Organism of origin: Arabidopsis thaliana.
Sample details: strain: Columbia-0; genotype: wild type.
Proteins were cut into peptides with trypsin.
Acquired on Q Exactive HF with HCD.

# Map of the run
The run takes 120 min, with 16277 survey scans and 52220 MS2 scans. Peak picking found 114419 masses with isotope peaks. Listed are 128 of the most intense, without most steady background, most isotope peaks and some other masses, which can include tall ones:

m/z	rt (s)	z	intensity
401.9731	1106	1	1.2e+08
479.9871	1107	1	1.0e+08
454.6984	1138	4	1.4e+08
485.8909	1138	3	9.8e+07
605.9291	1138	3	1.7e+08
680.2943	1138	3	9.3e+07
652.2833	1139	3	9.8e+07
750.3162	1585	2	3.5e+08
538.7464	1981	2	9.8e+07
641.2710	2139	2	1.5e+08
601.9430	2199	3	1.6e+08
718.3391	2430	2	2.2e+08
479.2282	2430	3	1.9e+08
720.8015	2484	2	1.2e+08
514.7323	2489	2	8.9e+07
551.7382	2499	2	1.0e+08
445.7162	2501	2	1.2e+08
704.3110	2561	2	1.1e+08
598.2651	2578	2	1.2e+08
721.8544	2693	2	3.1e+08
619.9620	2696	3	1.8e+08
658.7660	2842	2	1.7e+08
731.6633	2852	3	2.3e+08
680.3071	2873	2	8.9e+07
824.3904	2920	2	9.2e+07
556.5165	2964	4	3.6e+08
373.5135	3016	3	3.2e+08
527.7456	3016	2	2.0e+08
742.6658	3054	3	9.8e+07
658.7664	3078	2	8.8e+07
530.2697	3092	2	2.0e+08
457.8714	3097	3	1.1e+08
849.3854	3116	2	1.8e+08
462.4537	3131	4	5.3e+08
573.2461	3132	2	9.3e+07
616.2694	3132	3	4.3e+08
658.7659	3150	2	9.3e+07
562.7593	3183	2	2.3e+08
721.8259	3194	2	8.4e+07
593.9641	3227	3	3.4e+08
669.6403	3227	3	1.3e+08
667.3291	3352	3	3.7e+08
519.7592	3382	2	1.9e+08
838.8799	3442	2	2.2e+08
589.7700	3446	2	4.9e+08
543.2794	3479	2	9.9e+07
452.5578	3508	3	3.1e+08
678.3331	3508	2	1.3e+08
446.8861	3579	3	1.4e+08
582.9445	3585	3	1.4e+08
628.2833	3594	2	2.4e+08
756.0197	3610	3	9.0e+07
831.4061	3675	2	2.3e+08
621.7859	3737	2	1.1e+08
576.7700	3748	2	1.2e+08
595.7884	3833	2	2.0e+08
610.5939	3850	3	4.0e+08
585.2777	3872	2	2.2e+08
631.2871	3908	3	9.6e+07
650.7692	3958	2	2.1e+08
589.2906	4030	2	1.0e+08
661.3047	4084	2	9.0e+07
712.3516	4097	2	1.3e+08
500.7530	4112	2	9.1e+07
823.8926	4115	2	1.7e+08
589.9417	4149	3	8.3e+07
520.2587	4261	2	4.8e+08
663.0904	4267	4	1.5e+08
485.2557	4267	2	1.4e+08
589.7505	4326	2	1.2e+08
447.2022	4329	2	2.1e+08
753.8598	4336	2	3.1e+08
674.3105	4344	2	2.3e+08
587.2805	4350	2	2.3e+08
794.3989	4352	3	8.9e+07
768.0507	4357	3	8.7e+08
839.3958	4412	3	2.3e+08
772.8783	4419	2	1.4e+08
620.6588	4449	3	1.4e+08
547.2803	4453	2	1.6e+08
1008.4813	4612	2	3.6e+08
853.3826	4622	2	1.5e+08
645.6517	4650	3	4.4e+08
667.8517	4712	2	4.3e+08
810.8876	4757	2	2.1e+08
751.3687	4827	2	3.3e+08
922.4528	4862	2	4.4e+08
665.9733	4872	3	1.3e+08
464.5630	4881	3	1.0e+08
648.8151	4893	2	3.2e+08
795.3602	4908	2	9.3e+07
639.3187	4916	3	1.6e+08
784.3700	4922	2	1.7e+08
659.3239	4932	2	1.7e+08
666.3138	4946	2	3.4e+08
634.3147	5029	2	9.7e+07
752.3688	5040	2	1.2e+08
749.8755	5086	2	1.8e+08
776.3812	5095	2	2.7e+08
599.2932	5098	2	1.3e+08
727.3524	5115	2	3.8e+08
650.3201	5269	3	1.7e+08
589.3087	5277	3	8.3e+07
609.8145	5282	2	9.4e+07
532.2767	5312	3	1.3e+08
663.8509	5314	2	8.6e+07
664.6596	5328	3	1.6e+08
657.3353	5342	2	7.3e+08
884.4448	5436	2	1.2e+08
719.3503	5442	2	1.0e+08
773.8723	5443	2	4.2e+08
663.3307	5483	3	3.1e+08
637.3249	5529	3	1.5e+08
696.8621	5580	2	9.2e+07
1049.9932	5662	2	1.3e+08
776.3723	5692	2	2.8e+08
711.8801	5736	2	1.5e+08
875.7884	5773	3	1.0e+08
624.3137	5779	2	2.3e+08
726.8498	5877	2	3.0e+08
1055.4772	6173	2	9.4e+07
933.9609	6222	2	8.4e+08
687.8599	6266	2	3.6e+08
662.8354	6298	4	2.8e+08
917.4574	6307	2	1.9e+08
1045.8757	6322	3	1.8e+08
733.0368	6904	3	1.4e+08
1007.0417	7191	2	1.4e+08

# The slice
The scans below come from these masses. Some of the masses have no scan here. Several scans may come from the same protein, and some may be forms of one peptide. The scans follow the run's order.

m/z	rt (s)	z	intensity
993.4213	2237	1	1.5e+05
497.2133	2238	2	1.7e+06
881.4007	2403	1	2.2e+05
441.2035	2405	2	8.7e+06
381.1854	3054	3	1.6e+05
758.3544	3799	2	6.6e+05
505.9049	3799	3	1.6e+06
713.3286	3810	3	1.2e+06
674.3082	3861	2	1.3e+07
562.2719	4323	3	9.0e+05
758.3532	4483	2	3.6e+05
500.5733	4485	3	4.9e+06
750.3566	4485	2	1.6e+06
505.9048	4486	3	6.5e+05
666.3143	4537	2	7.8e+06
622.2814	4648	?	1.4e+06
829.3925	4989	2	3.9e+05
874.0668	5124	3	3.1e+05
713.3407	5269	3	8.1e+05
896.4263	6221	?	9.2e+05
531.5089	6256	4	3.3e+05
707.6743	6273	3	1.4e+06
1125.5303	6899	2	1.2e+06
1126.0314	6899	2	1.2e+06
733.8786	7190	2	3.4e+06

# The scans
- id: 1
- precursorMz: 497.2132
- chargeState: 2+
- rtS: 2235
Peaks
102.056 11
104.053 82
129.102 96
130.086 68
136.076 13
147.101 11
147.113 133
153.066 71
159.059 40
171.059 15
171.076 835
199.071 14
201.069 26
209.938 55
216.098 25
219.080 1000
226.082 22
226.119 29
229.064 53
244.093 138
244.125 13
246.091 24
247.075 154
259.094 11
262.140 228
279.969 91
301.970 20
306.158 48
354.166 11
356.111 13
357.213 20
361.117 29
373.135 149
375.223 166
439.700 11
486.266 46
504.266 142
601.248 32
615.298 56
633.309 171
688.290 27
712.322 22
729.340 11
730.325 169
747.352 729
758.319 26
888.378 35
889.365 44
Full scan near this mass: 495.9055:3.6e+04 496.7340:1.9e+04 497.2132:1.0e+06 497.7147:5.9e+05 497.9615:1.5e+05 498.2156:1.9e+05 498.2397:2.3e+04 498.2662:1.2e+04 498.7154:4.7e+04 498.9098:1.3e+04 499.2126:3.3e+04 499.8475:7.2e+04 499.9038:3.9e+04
ID: DMNEELDK
Chance of being right: 99%
From: Syntaxin-72 (SYP72, Q94KK6)
Marked peaks: 102.056 [immonium E], 104.053 [immonium M], 129.102 [y1-H2O], 130.086 [y1-NH3], 147.113 [y1], 216.098 [int NE-CO], 219.080 [a2], 226.082 [int NE-H2O], 229.064 [b2-H2O], 244.093 [int NE], 246.091 [int MN], 247.075 [b2], 259.094 [int EE], 262.140 [y2], 357.213 [y3-H2O], 361.117 [b3], 373.135 [int NEE], 375.223 [y3], 439.700 [y7++], 504.266 [y4], 615.298 [y5-H2O], 633.309 [y5], 729.340 [y6-H2O], 730.325 [y6-NH3], 747.352 [y6]

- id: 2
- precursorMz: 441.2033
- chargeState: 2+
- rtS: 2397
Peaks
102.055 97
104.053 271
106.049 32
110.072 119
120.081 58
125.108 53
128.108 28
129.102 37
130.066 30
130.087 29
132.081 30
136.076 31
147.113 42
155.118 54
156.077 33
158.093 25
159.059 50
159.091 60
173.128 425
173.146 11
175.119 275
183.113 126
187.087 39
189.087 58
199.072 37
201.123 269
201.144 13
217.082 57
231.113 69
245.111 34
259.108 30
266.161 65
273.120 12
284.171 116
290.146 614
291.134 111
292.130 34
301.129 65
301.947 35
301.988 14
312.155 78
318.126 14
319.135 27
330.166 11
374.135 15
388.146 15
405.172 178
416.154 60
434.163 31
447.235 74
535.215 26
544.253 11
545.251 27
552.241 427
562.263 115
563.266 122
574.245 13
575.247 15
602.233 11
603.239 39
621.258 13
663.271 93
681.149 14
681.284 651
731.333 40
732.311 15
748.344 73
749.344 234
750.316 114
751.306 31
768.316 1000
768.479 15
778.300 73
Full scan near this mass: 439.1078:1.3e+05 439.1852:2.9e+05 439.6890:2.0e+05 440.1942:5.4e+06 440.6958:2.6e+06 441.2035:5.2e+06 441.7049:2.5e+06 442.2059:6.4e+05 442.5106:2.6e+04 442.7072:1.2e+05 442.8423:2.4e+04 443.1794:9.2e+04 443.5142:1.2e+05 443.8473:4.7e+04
ID: LSEFDDR
Chance of being right: 99%
From: Leucine-rich repeat extensin-like protein 4 (LRX4, Q9LHF1)
Marked peaks: 102.055 [immonium E], 120.081 [immonium F], 158.093 [y1-NH3], 173.128 [a2], 175.119 [y1], 183.113 [b2-H2O], 189.087 [int SE-CO], 199.072 [int SE-H2O], 201.123 [b2], 217.082 [int SE], 273.120 [y2-NH3], 290.146 [y2], 312.155 [b3-H2O], 330.166 [b3], 388.146 [y3-NH3], 405.172 [y3], 535.215 [y4-NH3], 552.241 [y4], 574.245 [b5-H2O], 663.271 [y5-H2O], 681.284 [y5], 768.316 [y6]

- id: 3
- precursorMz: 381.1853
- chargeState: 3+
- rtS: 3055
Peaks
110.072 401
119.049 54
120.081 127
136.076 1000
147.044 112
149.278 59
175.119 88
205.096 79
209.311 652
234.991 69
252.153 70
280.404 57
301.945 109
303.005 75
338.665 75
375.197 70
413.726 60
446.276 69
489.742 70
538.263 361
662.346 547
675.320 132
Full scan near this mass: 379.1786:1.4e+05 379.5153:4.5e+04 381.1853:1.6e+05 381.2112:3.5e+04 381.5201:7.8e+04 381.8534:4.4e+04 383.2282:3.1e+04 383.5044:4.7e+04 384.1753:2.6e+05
ID: YGFVHYAER
Chance of being right: 99%
From: RRM domain-containing protein (C24_LOCUS15513, A0A5S9XK88)
Marked peaks: 110.072 [immonium H], 120.081 [immonium F], 136.076 [immonium Y], 175.119 [y1], 205.096 [int GF], 375.197 [y3], 489.742 [y8++], 538.263 [y4], 675.320 [y5]

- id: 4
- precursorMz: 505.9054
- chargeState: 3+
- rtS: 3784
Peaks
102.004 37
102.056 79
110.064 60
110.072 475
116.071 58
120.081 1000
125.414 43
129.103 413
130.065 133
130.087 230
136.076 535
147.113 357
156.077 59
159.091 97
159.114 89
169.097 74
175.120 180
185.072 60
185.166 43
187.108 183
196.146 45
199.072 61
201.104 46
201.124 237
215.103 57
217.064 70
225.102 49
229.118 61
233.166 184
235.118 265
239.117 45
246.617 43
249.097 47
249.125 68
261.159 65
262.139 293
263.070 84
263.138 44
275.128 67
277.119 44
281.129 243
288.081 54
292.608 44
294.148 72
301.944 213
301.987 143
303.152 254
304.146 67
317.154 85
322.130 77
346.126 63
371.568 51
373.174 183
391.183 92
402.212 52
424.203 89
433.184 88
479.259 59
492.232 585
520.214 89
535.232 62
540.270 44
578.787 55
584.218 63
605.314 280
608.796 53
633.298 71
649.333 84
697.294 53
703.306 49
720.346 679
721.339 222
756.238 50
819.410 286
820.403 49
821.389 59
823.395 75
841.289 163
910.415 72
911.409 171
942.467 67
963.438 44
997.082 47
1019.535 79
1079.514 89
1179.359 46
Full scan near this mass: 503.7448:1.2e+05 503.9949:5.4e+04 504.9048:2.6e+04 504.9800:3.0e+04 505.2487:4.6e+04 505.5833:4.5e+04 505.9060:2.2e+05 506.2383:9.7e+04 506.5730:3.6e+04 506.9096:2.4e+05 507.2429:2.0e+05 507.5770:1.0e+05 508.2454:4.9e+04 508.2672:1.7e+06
ID: M(+15.99)DPHSLVDLTEDK
Chance of being right: 99%
From: Transmembrane 9 superfamily member 2 (TMN2, Q940S0) (or a close relative)
Marked peaks: 102.056 [immonium E], 110.072 [immonium H], 129.103 [y1-H2O], 130.087 [y1-NH3], 147.113 [y1], 199.072 [b2-CH4SO], 246.617 [y4++], 249.097 [b4++], 262.139 [y2], 263.070 [b2], 292.608 [b5++], 346.126 [int TED], 373.174 [y3-H2O], 391.183 [y3], 433.184 [b4-CH4SO], 492.232 [y4], 520.214 [b5-CH4SO], 578.787 [y10++], 584.218 [b5], 605.314 [y5], 633.298 [b6-CH4SO], 649.333 [int PHSLVD], 697.294 [b6], 703.306 [y6-NH3], 720.346 [y6], 819.410 [y7], 911.409 [b8], 1019.535 [y9]

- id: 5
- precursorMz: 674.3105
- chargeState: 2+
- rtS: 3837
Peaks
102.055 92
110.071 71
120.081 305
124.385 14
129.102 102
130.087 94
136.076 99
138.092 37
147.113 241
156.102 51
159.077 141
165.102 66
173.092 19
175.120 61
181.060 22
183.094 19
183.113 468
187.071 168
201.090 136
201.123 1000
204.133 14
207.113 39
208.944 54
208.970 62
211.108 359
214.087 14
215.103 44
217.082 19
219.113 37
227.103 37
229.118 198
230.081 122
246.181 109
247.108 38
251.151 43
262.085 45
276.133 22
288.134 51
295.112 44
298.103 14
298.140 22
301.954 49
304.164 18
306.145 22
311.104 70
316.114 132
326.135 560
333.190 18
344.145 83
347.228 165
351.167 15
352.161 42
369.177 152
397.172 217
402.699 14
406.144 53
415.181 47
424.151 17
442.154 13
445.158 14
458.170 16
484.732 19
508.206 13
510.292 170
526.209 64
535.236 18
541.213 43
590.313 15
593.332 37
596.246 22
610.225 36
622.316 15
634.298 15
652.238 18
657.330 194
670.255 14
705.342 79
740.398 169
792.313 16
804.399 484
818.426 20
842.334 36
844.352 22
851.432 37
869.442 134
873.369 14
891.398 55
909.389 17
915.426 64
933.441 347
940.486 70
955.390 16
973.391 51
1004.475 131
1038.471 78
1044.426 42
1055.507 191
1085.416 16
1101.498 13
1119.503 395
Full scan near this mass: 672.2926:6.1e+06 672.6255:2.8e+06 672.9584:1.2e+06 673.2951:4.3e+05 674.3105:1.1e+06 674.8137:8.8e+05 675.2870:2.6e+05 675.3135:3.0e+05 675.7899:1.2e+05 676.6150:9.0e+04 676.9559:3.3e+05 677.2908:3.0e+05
ID: EVDAEFM(+15.99)YTVK
Chance of being right: 99%
From: Transmembrane 9 superfamily member 2 (TMN2, Q940S0) (or a close relative)
Marked peaks: 102.055 [a1], 120.081 [immonium F], 129.102 [y1-H2O], 130.087 [y1-NH3], 136.076 [immonium Y], 147.113 [y1], 159.077 [int DA-CO], 187.071 [int DA], 201.123 [a2], 211.108 [b2-H2O], 215.103 [int VD], 229.118 [b2], 246.181 [y2], 295.112 [int FM(+15.99)], 298.103 [int DAE-H2O], 311.104 [int M(+15.99)Y], 316.114 [int DAE], 326.135 [b3-H2O], 344.145 [b3], 347.228 [y3], 397.172 [b4-H2O], 402.699 [y6++], 406.144 [int EFM(+15.99)-H2O], 415.181 [b4], 424.151 [int EFM(+15.99)], 510.292 [y4], 593.332 [y5-CH4SO], 657.330 [y5], 740.398 [y6-CH4SO], 804.399 [y6], 869.442 [y7-CH4SO], 915.426 [y7-H2O], 933.441 [y7], 1004.475 [y8], 1055.507 [y9-CH4SO], 1101.498 [y9-H2O], 1119.503 [y9]

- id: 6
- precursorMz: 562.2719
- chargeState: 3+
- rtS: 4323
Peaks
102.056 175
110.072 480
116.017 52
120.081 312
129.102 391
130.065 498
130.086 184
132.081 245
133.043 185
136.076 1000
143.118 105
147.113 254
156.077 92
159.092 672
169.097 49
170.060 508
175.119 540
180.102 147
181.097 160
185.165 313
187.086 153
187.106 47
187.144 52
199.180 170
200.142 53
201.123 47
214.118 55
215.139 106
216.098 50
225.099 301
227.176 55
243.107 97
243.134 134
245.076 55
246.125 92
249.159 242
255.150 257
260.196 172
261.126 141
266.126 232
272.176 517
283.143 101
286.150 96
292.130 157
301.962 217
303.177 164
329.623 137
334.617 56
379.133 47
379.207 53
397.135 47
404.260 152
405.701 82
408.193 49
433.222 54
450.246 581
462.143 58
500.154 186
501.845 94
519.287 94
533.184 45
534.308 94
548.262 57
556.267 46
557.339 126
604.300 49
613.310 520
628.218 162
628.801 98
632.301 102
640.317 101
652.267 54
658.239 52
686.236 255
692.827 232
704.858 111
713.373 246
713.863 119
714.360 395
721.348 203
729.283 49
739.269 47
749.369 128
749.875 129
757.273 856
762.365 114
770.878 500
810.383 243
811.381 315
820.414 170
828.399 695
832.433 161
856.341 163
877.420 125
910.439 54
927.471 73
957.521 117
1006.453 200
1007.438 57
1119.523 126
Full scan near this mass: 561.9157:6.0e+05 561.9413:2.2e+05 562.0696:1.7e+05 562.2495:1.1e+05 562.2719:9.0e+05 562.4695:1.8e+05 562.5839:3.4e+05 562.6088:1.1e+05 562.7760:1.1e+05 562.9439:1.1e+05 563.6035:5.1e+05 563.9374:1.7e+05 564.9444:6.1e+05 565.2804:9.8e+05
ID: WIGAHIEDC(+57.02)DNIIK via the M+1 peak
Chance of being right: 90%
From: Mannan endo-1,4-beta-mannosidase 1 (MAN1, Q9FZ29)
Marked peaks: 102.056 [immonium E], 110.072 [immonium H], 129.102 [y1-H2O], 130.086 [y1-NH3], 133.043 [immonium C(cam)], 147.113 [y1], 159.092 [immonium W], 187.144 [y3++], 260.196 [y2], 272.176 [a2], 283.143 [b5++], 556.267 [precursor-NH3+++], 628.801 [y10++], 692.827 [y12++], 749.369 [y13++], 749.875 [y13++ isotope], 877.420 [y7], 1006.453 [y8], 1119.523 [y9]

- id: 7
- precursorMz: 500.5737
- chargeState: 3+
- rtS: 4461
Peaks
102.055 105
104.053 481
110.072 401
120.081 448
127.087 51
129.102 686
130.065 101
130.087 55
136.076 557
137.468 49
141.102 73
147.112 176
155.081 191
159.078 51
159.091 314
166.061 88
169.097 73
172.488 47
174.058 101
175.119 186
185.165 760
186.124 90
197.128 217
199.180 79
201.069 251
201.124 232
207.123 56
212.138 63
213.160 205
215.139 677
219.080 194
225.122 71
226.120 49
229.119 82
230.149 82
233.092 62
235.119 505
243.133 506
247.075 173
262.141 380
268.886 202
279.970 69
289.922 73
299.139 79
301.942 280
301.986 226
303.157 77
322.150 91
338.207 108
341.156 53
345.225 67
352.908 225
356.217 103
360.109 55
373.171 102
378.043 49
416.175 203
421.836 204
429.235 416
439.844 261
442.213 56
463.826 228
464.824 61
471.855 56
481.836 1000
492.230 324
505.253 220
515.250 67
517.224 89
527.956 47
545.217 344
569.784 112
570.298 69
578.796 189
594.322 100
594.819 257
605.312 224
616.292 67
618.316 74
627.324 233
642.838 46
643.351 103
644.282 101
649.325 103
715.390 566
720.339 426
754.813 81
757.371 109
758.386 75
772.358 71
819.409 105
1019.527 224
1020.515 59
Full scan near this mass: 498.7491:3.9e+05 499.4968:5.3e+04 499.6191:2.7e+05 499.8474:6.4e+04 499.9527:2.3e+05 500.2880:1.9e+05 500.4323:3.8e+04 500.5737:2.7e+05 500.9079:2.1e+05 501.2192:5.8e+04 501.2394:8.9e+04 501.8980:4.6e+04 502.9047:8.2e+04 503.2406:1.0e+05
Compared with scan 4, this peptide measures about 16.00 Da lighter. The peaks in common include that scan's y1, y2, y4, y5, y6, y7, y9 and y10++. Shifted by that mass: that scan's b2 to 247.075.
ID: MDPHSLVDLTEDK
Chance of being right: 99%
From: Transmembrane 9 superfamily member 2 (TMN2, Q940S0) (or a close relative)
Marked peaks: 102.055 [immonium E], 104.053 [immonium M], 110.072 [immonium H], 129.102 [y1-H2O], 130.087 [y1-NH3], 147.112 [y1], 219.080 [a2], 247.075 [b2], 262.141 [y2], 303.157 [y5++], 322.150 [int PHS], 341.156 [b6++], 373.171 [y3-H2O], 429.235 [int VDLT], 492.230 [y4], 569.784 [y10-H2O++], 578.796 [y10++], 605.312 [y5], 618.316 [y11-H2O++], 627.324 [y11++], 649.325 [int PHSLVD], 720.339 [y6], 819.409 [y7], 1019.527 [y9]

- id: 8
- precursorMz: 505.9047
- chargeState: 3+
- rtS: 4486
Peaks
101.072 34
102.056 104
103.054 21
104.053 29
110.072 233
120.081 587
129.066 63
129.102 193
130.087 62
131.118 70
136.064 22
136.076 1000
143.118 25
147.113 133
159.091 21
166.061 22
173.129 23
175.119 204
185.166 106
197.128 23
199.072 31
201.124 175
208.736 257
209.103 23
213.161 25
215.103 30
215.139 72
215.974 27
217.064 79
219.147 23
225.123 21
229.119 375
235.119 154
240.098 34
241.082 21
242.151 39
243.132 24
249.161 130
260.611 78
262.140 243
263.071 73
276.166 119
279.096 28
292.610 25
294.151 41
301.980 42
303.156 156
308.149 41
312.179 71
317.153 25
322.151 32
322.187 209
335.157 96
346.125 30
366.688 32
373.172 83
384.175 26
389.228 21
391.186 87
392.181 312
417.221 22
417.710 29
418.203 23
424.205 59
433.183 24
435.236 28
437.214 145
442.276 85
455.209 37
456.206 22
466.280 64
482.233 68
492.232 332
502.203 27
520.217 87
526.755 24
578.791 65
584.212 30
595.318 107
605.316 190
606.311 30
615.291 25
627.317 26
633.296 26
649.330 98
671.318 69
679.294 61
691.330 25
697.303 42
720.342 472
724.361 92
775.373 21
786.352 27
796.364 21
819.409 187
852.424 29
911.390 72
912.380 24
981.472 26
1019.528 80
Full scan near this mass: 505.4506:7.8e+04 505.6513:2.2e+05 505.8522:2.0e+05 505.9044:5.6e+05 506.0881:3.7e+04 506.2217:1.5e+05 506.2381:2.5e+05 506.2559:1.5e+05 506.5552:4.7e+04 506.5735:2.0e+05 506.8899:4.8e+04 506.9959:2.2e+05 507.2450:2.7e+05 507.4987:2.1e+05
Same precursor as scan 4, but 12 min later. Shared peaks include scan 4's y2, y3, y4, y5, y6, y7, y9 and y10++.
ID: M(+15.99)DPHSLVDLTEDK
Chance of being right: 99%
From: Transmembrane 9 superfamily member 2 (TMN2, Q940S0) (or a close relative)
Marked peaks: 102.056 [immonium E], 104.053 [immonium M], 110.072 [immonium H], 129.102 [y1-H2O], 130.087 [y1-NH3], 147.113 [y1], 199.072 [b2-CH4SO], 262.140 [y2], 263.071 [b2], 292.610 [b5++], 294.151 [y5-H2O++], 303.156 [y5++], 322.151 [int PHS], 346.125 [int TED], 373.172 [y3-H2O], 391.186 [y3], 433.183 [b4-CH4SO], 435.236 [int PHSL], 456.206 [b8++], 492.232 [y4], 520.217 [b5-CH4SO], 578.791 [y10++], 584.212 [b5], 605.316 [y5], 627.317 [y11++], 633.296 [b6-CH4SO], 649.330 [int PHSLVD], 679.294 [b6-H2O], 697.303 [b6], 720.342 [y6], 796.364 [b7], 819.409 [y7], 911.390 [b8], 1019.528 [y9]

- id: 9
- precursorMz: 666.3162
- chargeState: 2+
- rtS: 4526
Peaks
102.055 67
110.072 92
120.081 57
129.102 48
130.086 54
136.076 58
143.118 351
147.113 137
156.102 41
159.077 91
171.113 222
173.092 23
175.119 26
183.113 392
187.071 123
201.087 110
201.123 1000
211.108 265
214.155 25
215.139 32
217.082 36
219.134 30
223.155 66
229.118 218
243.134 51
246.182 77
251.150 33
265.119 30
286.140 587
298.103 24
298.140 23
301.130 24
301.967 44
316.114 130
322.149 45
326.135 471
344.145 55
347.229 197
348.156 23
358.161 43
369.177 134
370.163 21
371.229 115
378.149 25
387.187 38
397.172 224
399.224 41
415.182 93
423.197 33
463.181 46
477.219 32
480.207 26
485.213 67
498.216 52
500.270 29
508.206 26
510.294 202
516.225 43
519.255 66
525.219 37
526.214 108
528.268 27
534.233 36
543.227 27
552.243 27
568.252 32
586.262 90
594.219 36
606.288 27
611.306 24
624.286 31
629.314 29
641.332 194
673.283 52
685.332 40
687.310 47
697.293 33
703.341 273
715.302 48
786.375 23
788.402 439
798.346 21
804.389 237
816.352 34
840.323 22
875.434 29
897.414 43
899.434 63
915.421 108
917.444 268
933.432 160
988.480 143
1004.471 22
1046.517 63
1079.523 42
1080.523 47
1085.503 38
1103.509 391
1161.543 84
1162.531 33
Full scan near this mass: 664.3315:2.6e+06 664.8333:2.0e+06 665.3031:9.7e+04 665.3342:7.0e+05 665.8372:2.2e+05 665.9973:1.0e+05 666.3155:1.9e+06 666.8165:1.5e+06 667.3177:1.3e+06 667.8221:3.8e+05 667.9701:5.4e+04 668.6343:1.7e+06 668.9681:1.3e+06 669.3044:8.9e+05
Relative to scan 5, this peptide measures about 15.99 Da lighter. Recurring here: that scan's b2, b3, b4, y1, y2, y3 and y4. Moved by the same mass: scan 5's y5 to 641.332, y6 to 788.402, y7 to 917.444, y8 to 988.480, y9 to 1103.509.
ID: EVDAEFMYTVK
Chance of being right: 99%
From: Transmembrane 9 superfamily member 2 (TMN2, Q940S0) (or a close relative)
Marked peaks: 102.055 [a1], 120.081 [immonium F], 129.102 [y1-H2O], 130.086 [y1-NH3], 136.076 [immonium Y], 147.113 [y1], 159.077 [int DA-CO], 173.092 [int AE-CO], 187.071 [int DA], 201.087 [int AE], 201.123 [a2], 211.108 [b2-H2O], 229.118 [b2], 246.182 [y2], 265.119 [int YT], 286.140 [int VDA], 298.103 [int DAE-H2O], 316.114 [int DAE], 326.135 [b3-H2O], 344.145 [b3], 347.229 [y3], 348.156 [int AEF], 387.187 [a4], 397.172 [b4-H2O], 415.182 [b4], 463.181 [int DAEF], 510.294 [y4], 526.214 [b5-H2O], 543.227 [int FMYT], 641.332 [y5], 673.283 [b6-H2O], 788.402 [y6], 899.434 [y7-H2O], 917.444 [y7], 988.480 [y8], 1085.503 [y9-H2O], 1103.509 [y9]

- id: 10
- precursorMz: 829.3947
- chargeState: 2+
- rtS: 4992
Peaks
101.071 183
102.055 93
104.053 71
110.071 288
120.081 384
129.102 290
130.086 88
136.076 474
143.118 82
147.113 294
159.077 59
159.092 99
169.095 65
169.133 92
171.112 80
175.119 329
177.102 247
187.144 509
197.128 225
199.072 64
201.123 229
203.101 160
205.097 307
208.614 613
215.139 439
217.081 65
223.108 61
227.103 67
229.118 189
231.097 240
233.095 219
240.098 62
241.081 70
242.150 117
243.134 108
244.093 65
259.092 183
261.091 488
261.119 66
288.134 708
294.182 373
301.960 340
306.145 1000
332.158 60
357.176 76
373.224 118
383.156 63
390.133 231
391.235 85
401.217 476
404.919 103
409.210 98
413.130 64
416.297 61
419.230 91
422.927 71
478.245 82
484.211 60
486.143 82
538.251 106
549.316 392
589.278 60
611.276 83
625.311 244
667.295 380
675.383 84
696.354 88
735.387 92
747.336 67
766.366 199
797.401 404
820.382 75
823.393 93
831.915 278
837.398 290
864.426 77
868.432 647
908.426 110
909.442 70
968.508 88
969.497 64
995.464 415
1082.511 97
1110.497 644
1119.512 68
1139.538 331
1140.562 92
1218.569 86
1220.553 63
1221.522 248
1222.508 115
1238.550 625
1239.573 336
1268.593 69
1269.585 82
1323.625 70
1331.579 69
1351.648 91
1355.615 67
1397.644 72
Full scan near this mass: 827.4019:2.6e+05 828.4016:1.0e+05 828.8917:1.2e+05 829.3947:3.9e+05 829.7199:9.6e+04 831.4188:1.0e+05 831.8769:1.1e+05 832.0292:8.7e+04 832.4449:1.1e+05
ID: GFTIQDSAAVEEDFK via the M+1 peak
Chance of being right: 99%
From: Uncharacterized protein (AXX17_At2g15340, A0A178VVV6)
Marked peaks: 101.071 [immonium Q], 102.055 [immonium E], 120.081 [immonium F], 129.102 [y1-H2O], 130.086 [y1-NH3], 147.113 [y1], 177.102 [a2], 205.097 [b2], 242.150 [int AAV], 288.134 [b3-H2O], 294.182 [y2], 306.145 [b3], 357.176 [int IQD], 391.235 [a4], 401.217 [b4-H2O], 409.210 [y3], 419.230 [b4], 538.251 [y4], 611.276 [y11-NH3++], 667.295 [y5], 766.366 [y6], 820.382 [b8], 837.398 [y7], 908.426 [y8], 995.464 [y9], 1110.497 [y10], 1119.512 [b11], 1220.553 [y11-H2O], 1221.522 [y11-NH3], 1238.550 [y11], 1351.648 [y12]

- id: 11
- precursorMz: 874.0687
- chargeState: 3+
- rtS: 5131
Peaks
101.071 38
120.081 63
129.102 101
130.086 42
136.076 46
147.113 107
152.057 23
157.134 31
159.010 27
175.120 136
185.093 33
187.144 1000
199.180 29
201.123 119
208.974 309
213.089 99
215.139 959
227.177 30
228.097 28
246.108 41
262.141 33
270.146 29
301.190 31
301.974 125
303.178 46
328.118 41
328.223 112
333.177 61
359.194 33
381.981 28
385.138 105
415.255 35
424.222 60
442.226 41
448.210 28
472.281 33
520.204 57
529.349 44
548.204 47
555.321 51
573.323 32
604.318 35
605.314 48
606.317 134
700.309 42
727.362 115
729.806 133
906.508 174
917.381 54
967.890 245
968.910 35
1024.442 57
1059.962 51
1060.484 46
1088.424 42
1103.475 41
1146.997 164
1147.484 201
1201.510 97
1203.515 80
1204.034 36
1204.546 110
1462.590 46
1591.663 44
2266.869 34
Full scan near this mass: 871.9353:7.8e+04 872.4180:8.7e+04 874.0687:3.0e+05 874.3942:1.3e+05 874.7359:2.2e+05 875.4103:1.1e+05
ID: TLISSAITNQGTC(+57.02)LDGFSYDDADR
Chance of being right: 90%
From: Pectinesterase 2 (PME2, Q42534)
Marked peaks: 101.071 [immonium Q], 120.081 [immonium F], 136.076 [immonium Y], 175.120 [y1], 187.144 [a2], 199.180 [int LI-CO], 201.123 [int IS], 215.139 [b2], 227.177 [int LI], 228.097 [int SSA-H2O], 246.108 [int SSA], 328.223 [b3], 359.194 [int ISSA], 415.255 [b4], 555.321 [b6-H2O], 573.323 [b6], 917.381 [y16++], 967.890 [y17++], 1024.442 [y18++], 1059.962 [y19++], 1103.475 [y20++], 1146.997 [y21++], 1203.515 [y22++], 1591.663 [y14]

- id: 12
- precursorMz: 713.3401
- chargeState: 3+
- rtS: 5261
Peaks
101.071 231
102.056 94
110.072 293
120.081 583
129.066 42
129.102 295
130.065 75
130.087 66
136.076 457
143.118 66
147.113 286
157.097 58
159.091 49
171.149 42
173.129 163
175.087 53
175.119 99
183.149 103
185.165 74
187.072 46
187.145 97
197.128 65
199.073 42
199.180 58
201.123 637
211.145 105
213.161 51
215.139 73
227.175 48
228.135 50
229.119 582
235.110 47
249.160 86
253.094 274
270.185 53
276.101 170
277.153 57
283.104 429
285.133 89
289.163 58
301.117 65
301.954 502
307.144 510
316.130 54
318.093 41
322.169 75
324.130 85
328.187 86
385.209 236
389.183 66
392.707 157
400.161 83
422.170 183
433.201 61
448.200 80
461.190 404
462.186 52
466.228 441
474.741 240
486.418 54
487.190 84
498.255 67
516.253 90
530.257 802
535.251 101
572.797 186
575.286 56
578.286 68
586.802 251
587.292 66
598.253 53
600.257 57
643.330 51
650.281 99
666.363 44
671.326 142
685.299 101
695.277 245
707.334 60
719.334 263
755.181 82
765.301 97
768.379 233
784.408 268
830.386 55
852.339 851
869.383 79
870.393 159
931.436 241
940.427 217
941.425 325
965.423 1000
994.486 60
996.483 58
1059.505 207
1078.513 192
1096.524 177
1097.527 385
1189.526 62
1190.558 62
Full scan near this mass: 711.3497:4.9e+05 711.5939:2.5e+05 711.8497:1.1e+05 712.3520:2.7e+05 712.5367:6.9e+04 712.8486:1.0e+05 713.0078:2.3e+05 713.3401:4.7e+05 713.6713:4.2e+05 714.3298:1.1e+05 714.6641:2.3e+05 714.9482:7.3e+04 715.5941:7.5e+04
ID: DAHHPLLM(+15.99)QILSDDLDC(+57.02)K via the M+1 peak
Chance of being right: 99%
From: aspartyl aminopeptidase (AT9943_LOCUS18332, A0A7G2F5U0)
Marked peaks: 101.071 [immonium Q], 110.072 [immonium H], 129.102 [y1-H2O], 130.087 [y1-NH3], 147.113 [y1], 173.129 [int LS-CO], 183.149 [int PL-CO], 187.072 [b2], 199.180 [int LL-CO], 201.123 [int LS], 211.145 [int PL], 227.175 [int LL], 229.119 [int DL], 276.101 [int M(+15.99)Q], 307.144 [y2], 318.093 [int SDD], 324.130 [b3], 389.183 [int LM(+15.99)Q], 392.707 [b7++], 422.170 [y3], 461.190 [b4], 466.228 [b8++], 530.257 [b9++], 535.251 [y4], 578.286 [b10-NH3++], 586.802 [b10++], 643.330 [b11++], 650.281 [y5], 671.326 [b6], 707.334 [precursor-NH3+++], 765.301 [y6], 784.408 [b7], 830.386 [y14-NH3++], 852.339 [y7], 931.436 [b8], 965.423 [y8], 1059.505 [b9], 1078.513 [y9], 1189.526 [y10-NH3]

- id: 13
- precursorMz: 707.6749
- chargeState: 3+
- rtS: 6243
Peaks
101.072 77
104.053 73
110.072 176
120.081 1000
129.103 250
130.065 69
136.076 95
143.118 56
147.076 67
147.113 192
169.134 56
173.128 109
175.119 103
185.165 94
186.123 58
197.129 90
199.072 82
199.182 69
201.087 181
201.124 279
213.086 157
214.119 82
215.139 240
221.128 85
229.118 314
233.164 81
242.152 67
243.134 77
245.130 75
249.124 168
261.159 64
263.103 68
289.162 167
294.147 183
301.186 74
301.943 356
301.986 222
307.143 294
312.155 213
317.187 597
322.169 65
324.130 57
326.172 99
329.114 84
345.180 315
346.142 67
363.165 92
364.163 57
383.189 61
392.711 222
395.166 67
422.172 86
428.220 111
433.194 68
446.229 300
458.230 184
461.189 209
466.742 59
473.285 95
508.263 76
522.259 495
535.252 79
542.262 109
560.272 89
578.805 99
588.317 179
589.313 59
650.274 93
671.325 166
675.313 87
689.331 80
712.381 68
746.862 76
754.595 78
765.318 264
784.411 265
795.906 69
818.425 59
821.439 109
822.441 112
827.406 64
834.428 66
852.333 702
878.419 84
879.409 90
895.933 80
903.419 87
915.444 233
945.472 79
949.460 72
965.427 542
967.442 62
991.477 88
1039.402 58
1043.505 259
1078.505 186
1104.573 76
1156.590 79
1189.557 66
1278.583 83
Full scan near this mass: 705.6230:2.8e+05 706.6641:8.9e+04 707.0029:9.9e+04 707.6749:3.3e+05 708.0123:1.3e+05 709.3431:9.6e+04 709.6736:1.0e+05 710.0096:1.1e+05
ID: DAHHPLLMQILSDDLDC(+57.02)K
Chance of being right: 99%
From: aspartyl aminopeptidase (AT9943_LOCUS18332, A0A7G2F5U0)
Marked peaks: 101.072 [immonium Q], 104.053 [immonium M], 110.072 [immonium H], 129.103 [y1-H2O], 147.113 [y1], 307.143 [y2], 324.130 [b3], 392.711 [b7++], 422.172 [y3], 433.194 [a4], 458.230 [b8++], 461.189 [b4], 522.259 [b9++], 535.252 [y4], 578.805 [b10++], 650.274 [y5], 671.325 [b6], 765.318 [y6], 784.411 [b7], 852.333 [y7], 915.444 [b8], 965.427 [y8], 1043.505 [b9], 1078.505 [y9], 1156.590 [b10], 1189.557 [y10-NH3]

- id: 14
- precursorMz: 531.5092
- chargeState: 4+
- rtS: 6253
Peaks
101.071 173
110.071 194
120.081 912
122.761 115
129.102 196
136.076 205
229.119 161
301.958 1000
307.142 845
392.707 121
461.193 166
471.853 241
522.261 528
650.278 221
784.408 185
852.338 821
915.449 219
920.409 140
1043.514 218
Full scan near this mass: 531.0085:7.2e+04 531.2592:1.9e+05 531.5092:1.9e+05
ID: DAHHPLLMQILSDDLDC(+57.02)K via the M+2 peak
Chance of being right: 90%
From: aspartyl aminopeptidase (AT9943_LOCUS18332, A0A7G2F5U0)
Marked peaks: 101.071 [immonium Q], 110.071 [immonium H], 129.102 [y1-H2O], 229.119 [int DL], 307.142 [y2], 392.707 [b7++], 461.193 [b4], 522.261 [b9++], 650.278 [y5], 784.408 [b7], 852.338 [y7], 915.449 [b8], 1043.514 [b9]

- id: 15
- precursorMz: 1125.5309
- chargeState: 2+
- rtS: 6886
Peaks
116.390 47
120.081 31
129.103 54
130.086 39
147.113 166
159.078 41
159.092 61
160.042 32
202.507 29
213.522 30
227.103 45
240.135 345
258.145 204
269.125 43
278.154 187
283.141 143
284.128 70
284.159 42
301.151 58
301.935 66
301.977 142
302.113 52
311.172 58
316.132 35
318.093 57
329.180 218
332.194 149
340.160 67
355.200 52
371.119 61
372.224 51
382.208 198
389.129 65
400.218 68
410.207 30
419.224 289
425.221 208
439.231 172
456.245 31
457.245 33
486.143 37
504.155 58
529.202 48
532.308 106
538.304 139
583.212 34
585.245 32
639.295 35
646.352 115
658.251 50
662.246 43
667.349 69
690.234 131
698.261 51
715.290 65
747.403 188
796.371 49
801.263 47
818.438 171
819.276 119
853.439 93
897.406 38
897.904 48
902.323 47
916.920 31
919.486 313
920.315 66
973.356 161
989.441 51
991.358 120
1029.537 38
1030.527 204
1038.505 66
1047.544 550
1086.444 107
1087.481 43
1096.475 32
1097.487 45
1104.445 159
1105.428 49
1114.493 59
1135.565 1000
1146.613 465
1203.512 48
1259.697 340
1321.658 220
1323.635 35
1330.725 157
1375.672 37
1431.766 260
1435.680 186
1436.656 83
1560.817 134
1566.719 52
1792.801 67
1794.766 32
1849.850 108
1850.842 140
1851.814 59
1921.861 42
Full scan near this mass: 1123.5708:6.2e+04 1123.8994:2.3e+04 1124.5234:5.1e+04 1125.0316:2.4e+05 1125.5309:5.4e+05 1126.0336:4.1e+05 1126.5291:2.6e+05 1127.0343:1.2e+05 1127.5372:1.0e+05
ID: DDSADWETALVQTATNLSGQK
Chance of being right: 99%
From: Putative clathrin assembly protein At1g03050 (At1g03050, Q9SA65)
Marked peaks: 129.103 [y1-H2O], 130.086 [y1-NH3], 147.113 [y1], 159.092 [immonium W], 258.145 [y2-NH3], 283.141 [int QTA-H2O], 301.151 [int QTA], 302.113 [int DW], 318.093 [b3], 332.194 [y3], 371.119 [b4-H2O], 389.129 [b4], 419.224 [y4], 486.143 [b5-H2O], 504.155 [b5], 532.308 [y5], 646.352 [y6], 690.234 [b6], 747.403 [y7], 801.263 [b7-H2O], 818.438 [y8], 819.276 [b7], 902.323 [b8-H2O], 919.486 [y9], 920.315 [b8], 973.356 [b9-H2O], 991.358 [b9], 1029.537 [y10-H2O], 1030.527 [y10-NH3], 1047.544 [y10], 1086.444 [b10-H2O], 1104.445 [b10], 1146.613 [y11], 1203.512 [b11], 1259.697 [y12], 1330.725 [y13], 1431.766 [y14], 1560.817 [y15]
Looks chimeric with: GTVAAGPEMNWPGQWELFMK (2+, m/z 1125.03): 159.078 [b2], 278.154 [y2], 329.180 [b4], 400.218 [b5], 425.221 [y3], 538.304 [y4], 667.349 [y5], 1038.505 [y8], 1114.493 [b11], 1135.565 [y9], 1435.680 [y11], 1566.719 [y12]

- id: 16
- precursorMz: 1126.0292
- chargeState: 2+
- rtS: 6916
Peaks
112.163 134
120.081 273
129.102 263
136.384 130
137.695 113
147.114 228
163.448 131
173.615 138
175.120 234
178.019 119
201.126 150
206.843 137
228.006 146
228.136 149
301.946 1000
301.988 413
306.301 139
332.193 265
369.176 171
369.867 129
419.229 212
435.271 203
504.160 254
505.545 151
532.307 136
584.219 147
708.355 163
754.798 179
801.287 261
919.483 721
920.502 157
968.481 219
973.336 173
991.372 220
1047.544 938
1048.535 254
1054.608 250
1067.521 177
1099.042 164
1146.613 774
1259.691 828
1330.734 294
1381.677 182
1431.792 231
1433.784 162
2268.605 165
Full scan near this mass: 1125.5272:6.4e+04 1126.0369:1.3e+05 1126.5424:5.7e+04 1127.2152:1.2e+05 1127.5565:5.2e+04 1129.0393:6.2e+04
ID: DDSADWETALVQTATNLSGQK via the M+1 peak
Chance of being right: 99%
From: Putative clathrin assembly protein At1g03050 (At1g03050, Q9SA65)
Marked peaks: 129.102 [y1-H2O], 147.114 [y1], 228.136 [int VQ], 332.193 [y3], 419.229 [y4], 504.160 [b5], 532.307 [y5], 919.483 [y9], 973.336 [b9-H2O], 991.372 [b9], 1047.544 [y10], 1146.613 [y11], 1259.691 [y12], 1330.734 [y13], 1431.792 [y14]

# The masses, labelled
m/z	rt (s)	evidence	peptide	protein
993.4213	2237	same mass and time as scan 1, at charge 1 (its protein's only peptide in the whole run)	DMNEELDK	SYP72 (rests on one peptide)
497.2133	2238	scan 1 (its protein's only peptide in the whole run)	DMNEELDK	SYP72 (rests on one peptide)
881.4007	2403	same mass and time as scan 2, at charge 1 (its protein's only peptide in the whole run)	LSEFDDR	LRX4 (rests on one peptide)
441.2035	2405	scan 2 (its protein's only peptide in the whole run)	LSEFDDR	LRX4 (rests on one peptide)
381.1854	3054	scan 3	YGFVHYAER	RRM domain-containing protein (A0A5S9XK88)
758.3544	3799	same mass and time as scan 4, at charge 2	M(+15.99)DPHSLVDLTEDK	TMN2 (or a close relative)
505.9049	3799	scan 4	M(+15.99)DPHSLVDLTEDK	TMN2 (or a close relative)
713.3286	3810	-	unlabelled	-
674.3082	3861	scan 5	EVDAEFM(+15.99)YTVK	TMN2 (or a close relative)
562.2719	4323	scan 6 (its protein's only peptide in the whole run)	WIGAHIEDC(+57.02)DNIIK via the M+1 peak	MAN1 (rests on one peptide)
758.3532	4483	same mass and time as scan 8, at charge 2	M(+15.99)DPHSLVDLTEDK	TMN2 (or a close relative)
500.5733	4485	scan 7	MDPHSLVDLTEDK	TMN2 (or a close relative)
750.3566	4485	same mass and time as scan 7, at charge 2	MDPHSLVDLTEDK	TMN2 (or a close relative)
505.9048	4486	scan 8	M(+15.99)DPHSLVDLTEDK	TMN2 (or a close relative)
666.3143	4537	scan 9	EVDAEFMYTVK	TMN2 (or a close relative)
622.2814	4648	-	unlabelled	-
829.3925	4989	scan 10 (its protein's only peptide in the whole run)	GFTIQDSAAVEEDFK via the M+1 peak	Uncharacterized protein (A0A178VVV6) (rests on one peptide)
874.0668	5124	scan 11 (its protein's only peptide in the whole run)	TLISSAITNQGTC(+57.02)LDGFSYDDADR	PME2 (rests on one peptide)
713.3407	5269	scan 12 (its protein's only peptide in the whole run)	DAHHPLLM(+15.99)QILSDDLDC(+57.02)K via the M+1 peak	aspartyl aminopeptidase (A0A7G2F5U0) (rests on one peptide)
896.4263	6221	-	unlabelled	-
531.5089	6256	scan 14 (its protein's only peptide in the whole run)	DAHHPLLMQILSDDLDC(+57.02)K via the M+2 peak	aspartyl aminopeptidase (A0A7G2F5U0) (rests on one peptide)
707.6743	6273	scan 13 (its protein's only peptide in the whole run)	DAHHPLLMQILSDDLDC(+57.02)K	aspartyl aminopeptidase (A0A7G2F5U0) (rests on one peptide)
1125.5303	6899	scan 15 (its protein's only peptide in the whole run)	DDSADWETALVQTATNLSGQK	At1g03050 (rests on one peptide)
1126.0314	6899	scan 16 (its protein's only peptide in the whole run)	DDSADWETALVQTATNLSGQK via the M+1 peak	At1g03050 (rests on one peptide)
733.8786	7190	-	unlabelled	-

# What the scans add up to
- Scans 4, 5, 7, 8 and 9: 2 peptides of Transmembrane 9 superfamily member 2 (TMN2, Q940S0). These scans cover residues 177-200 of its 592 residues. Each could also come from a close relative.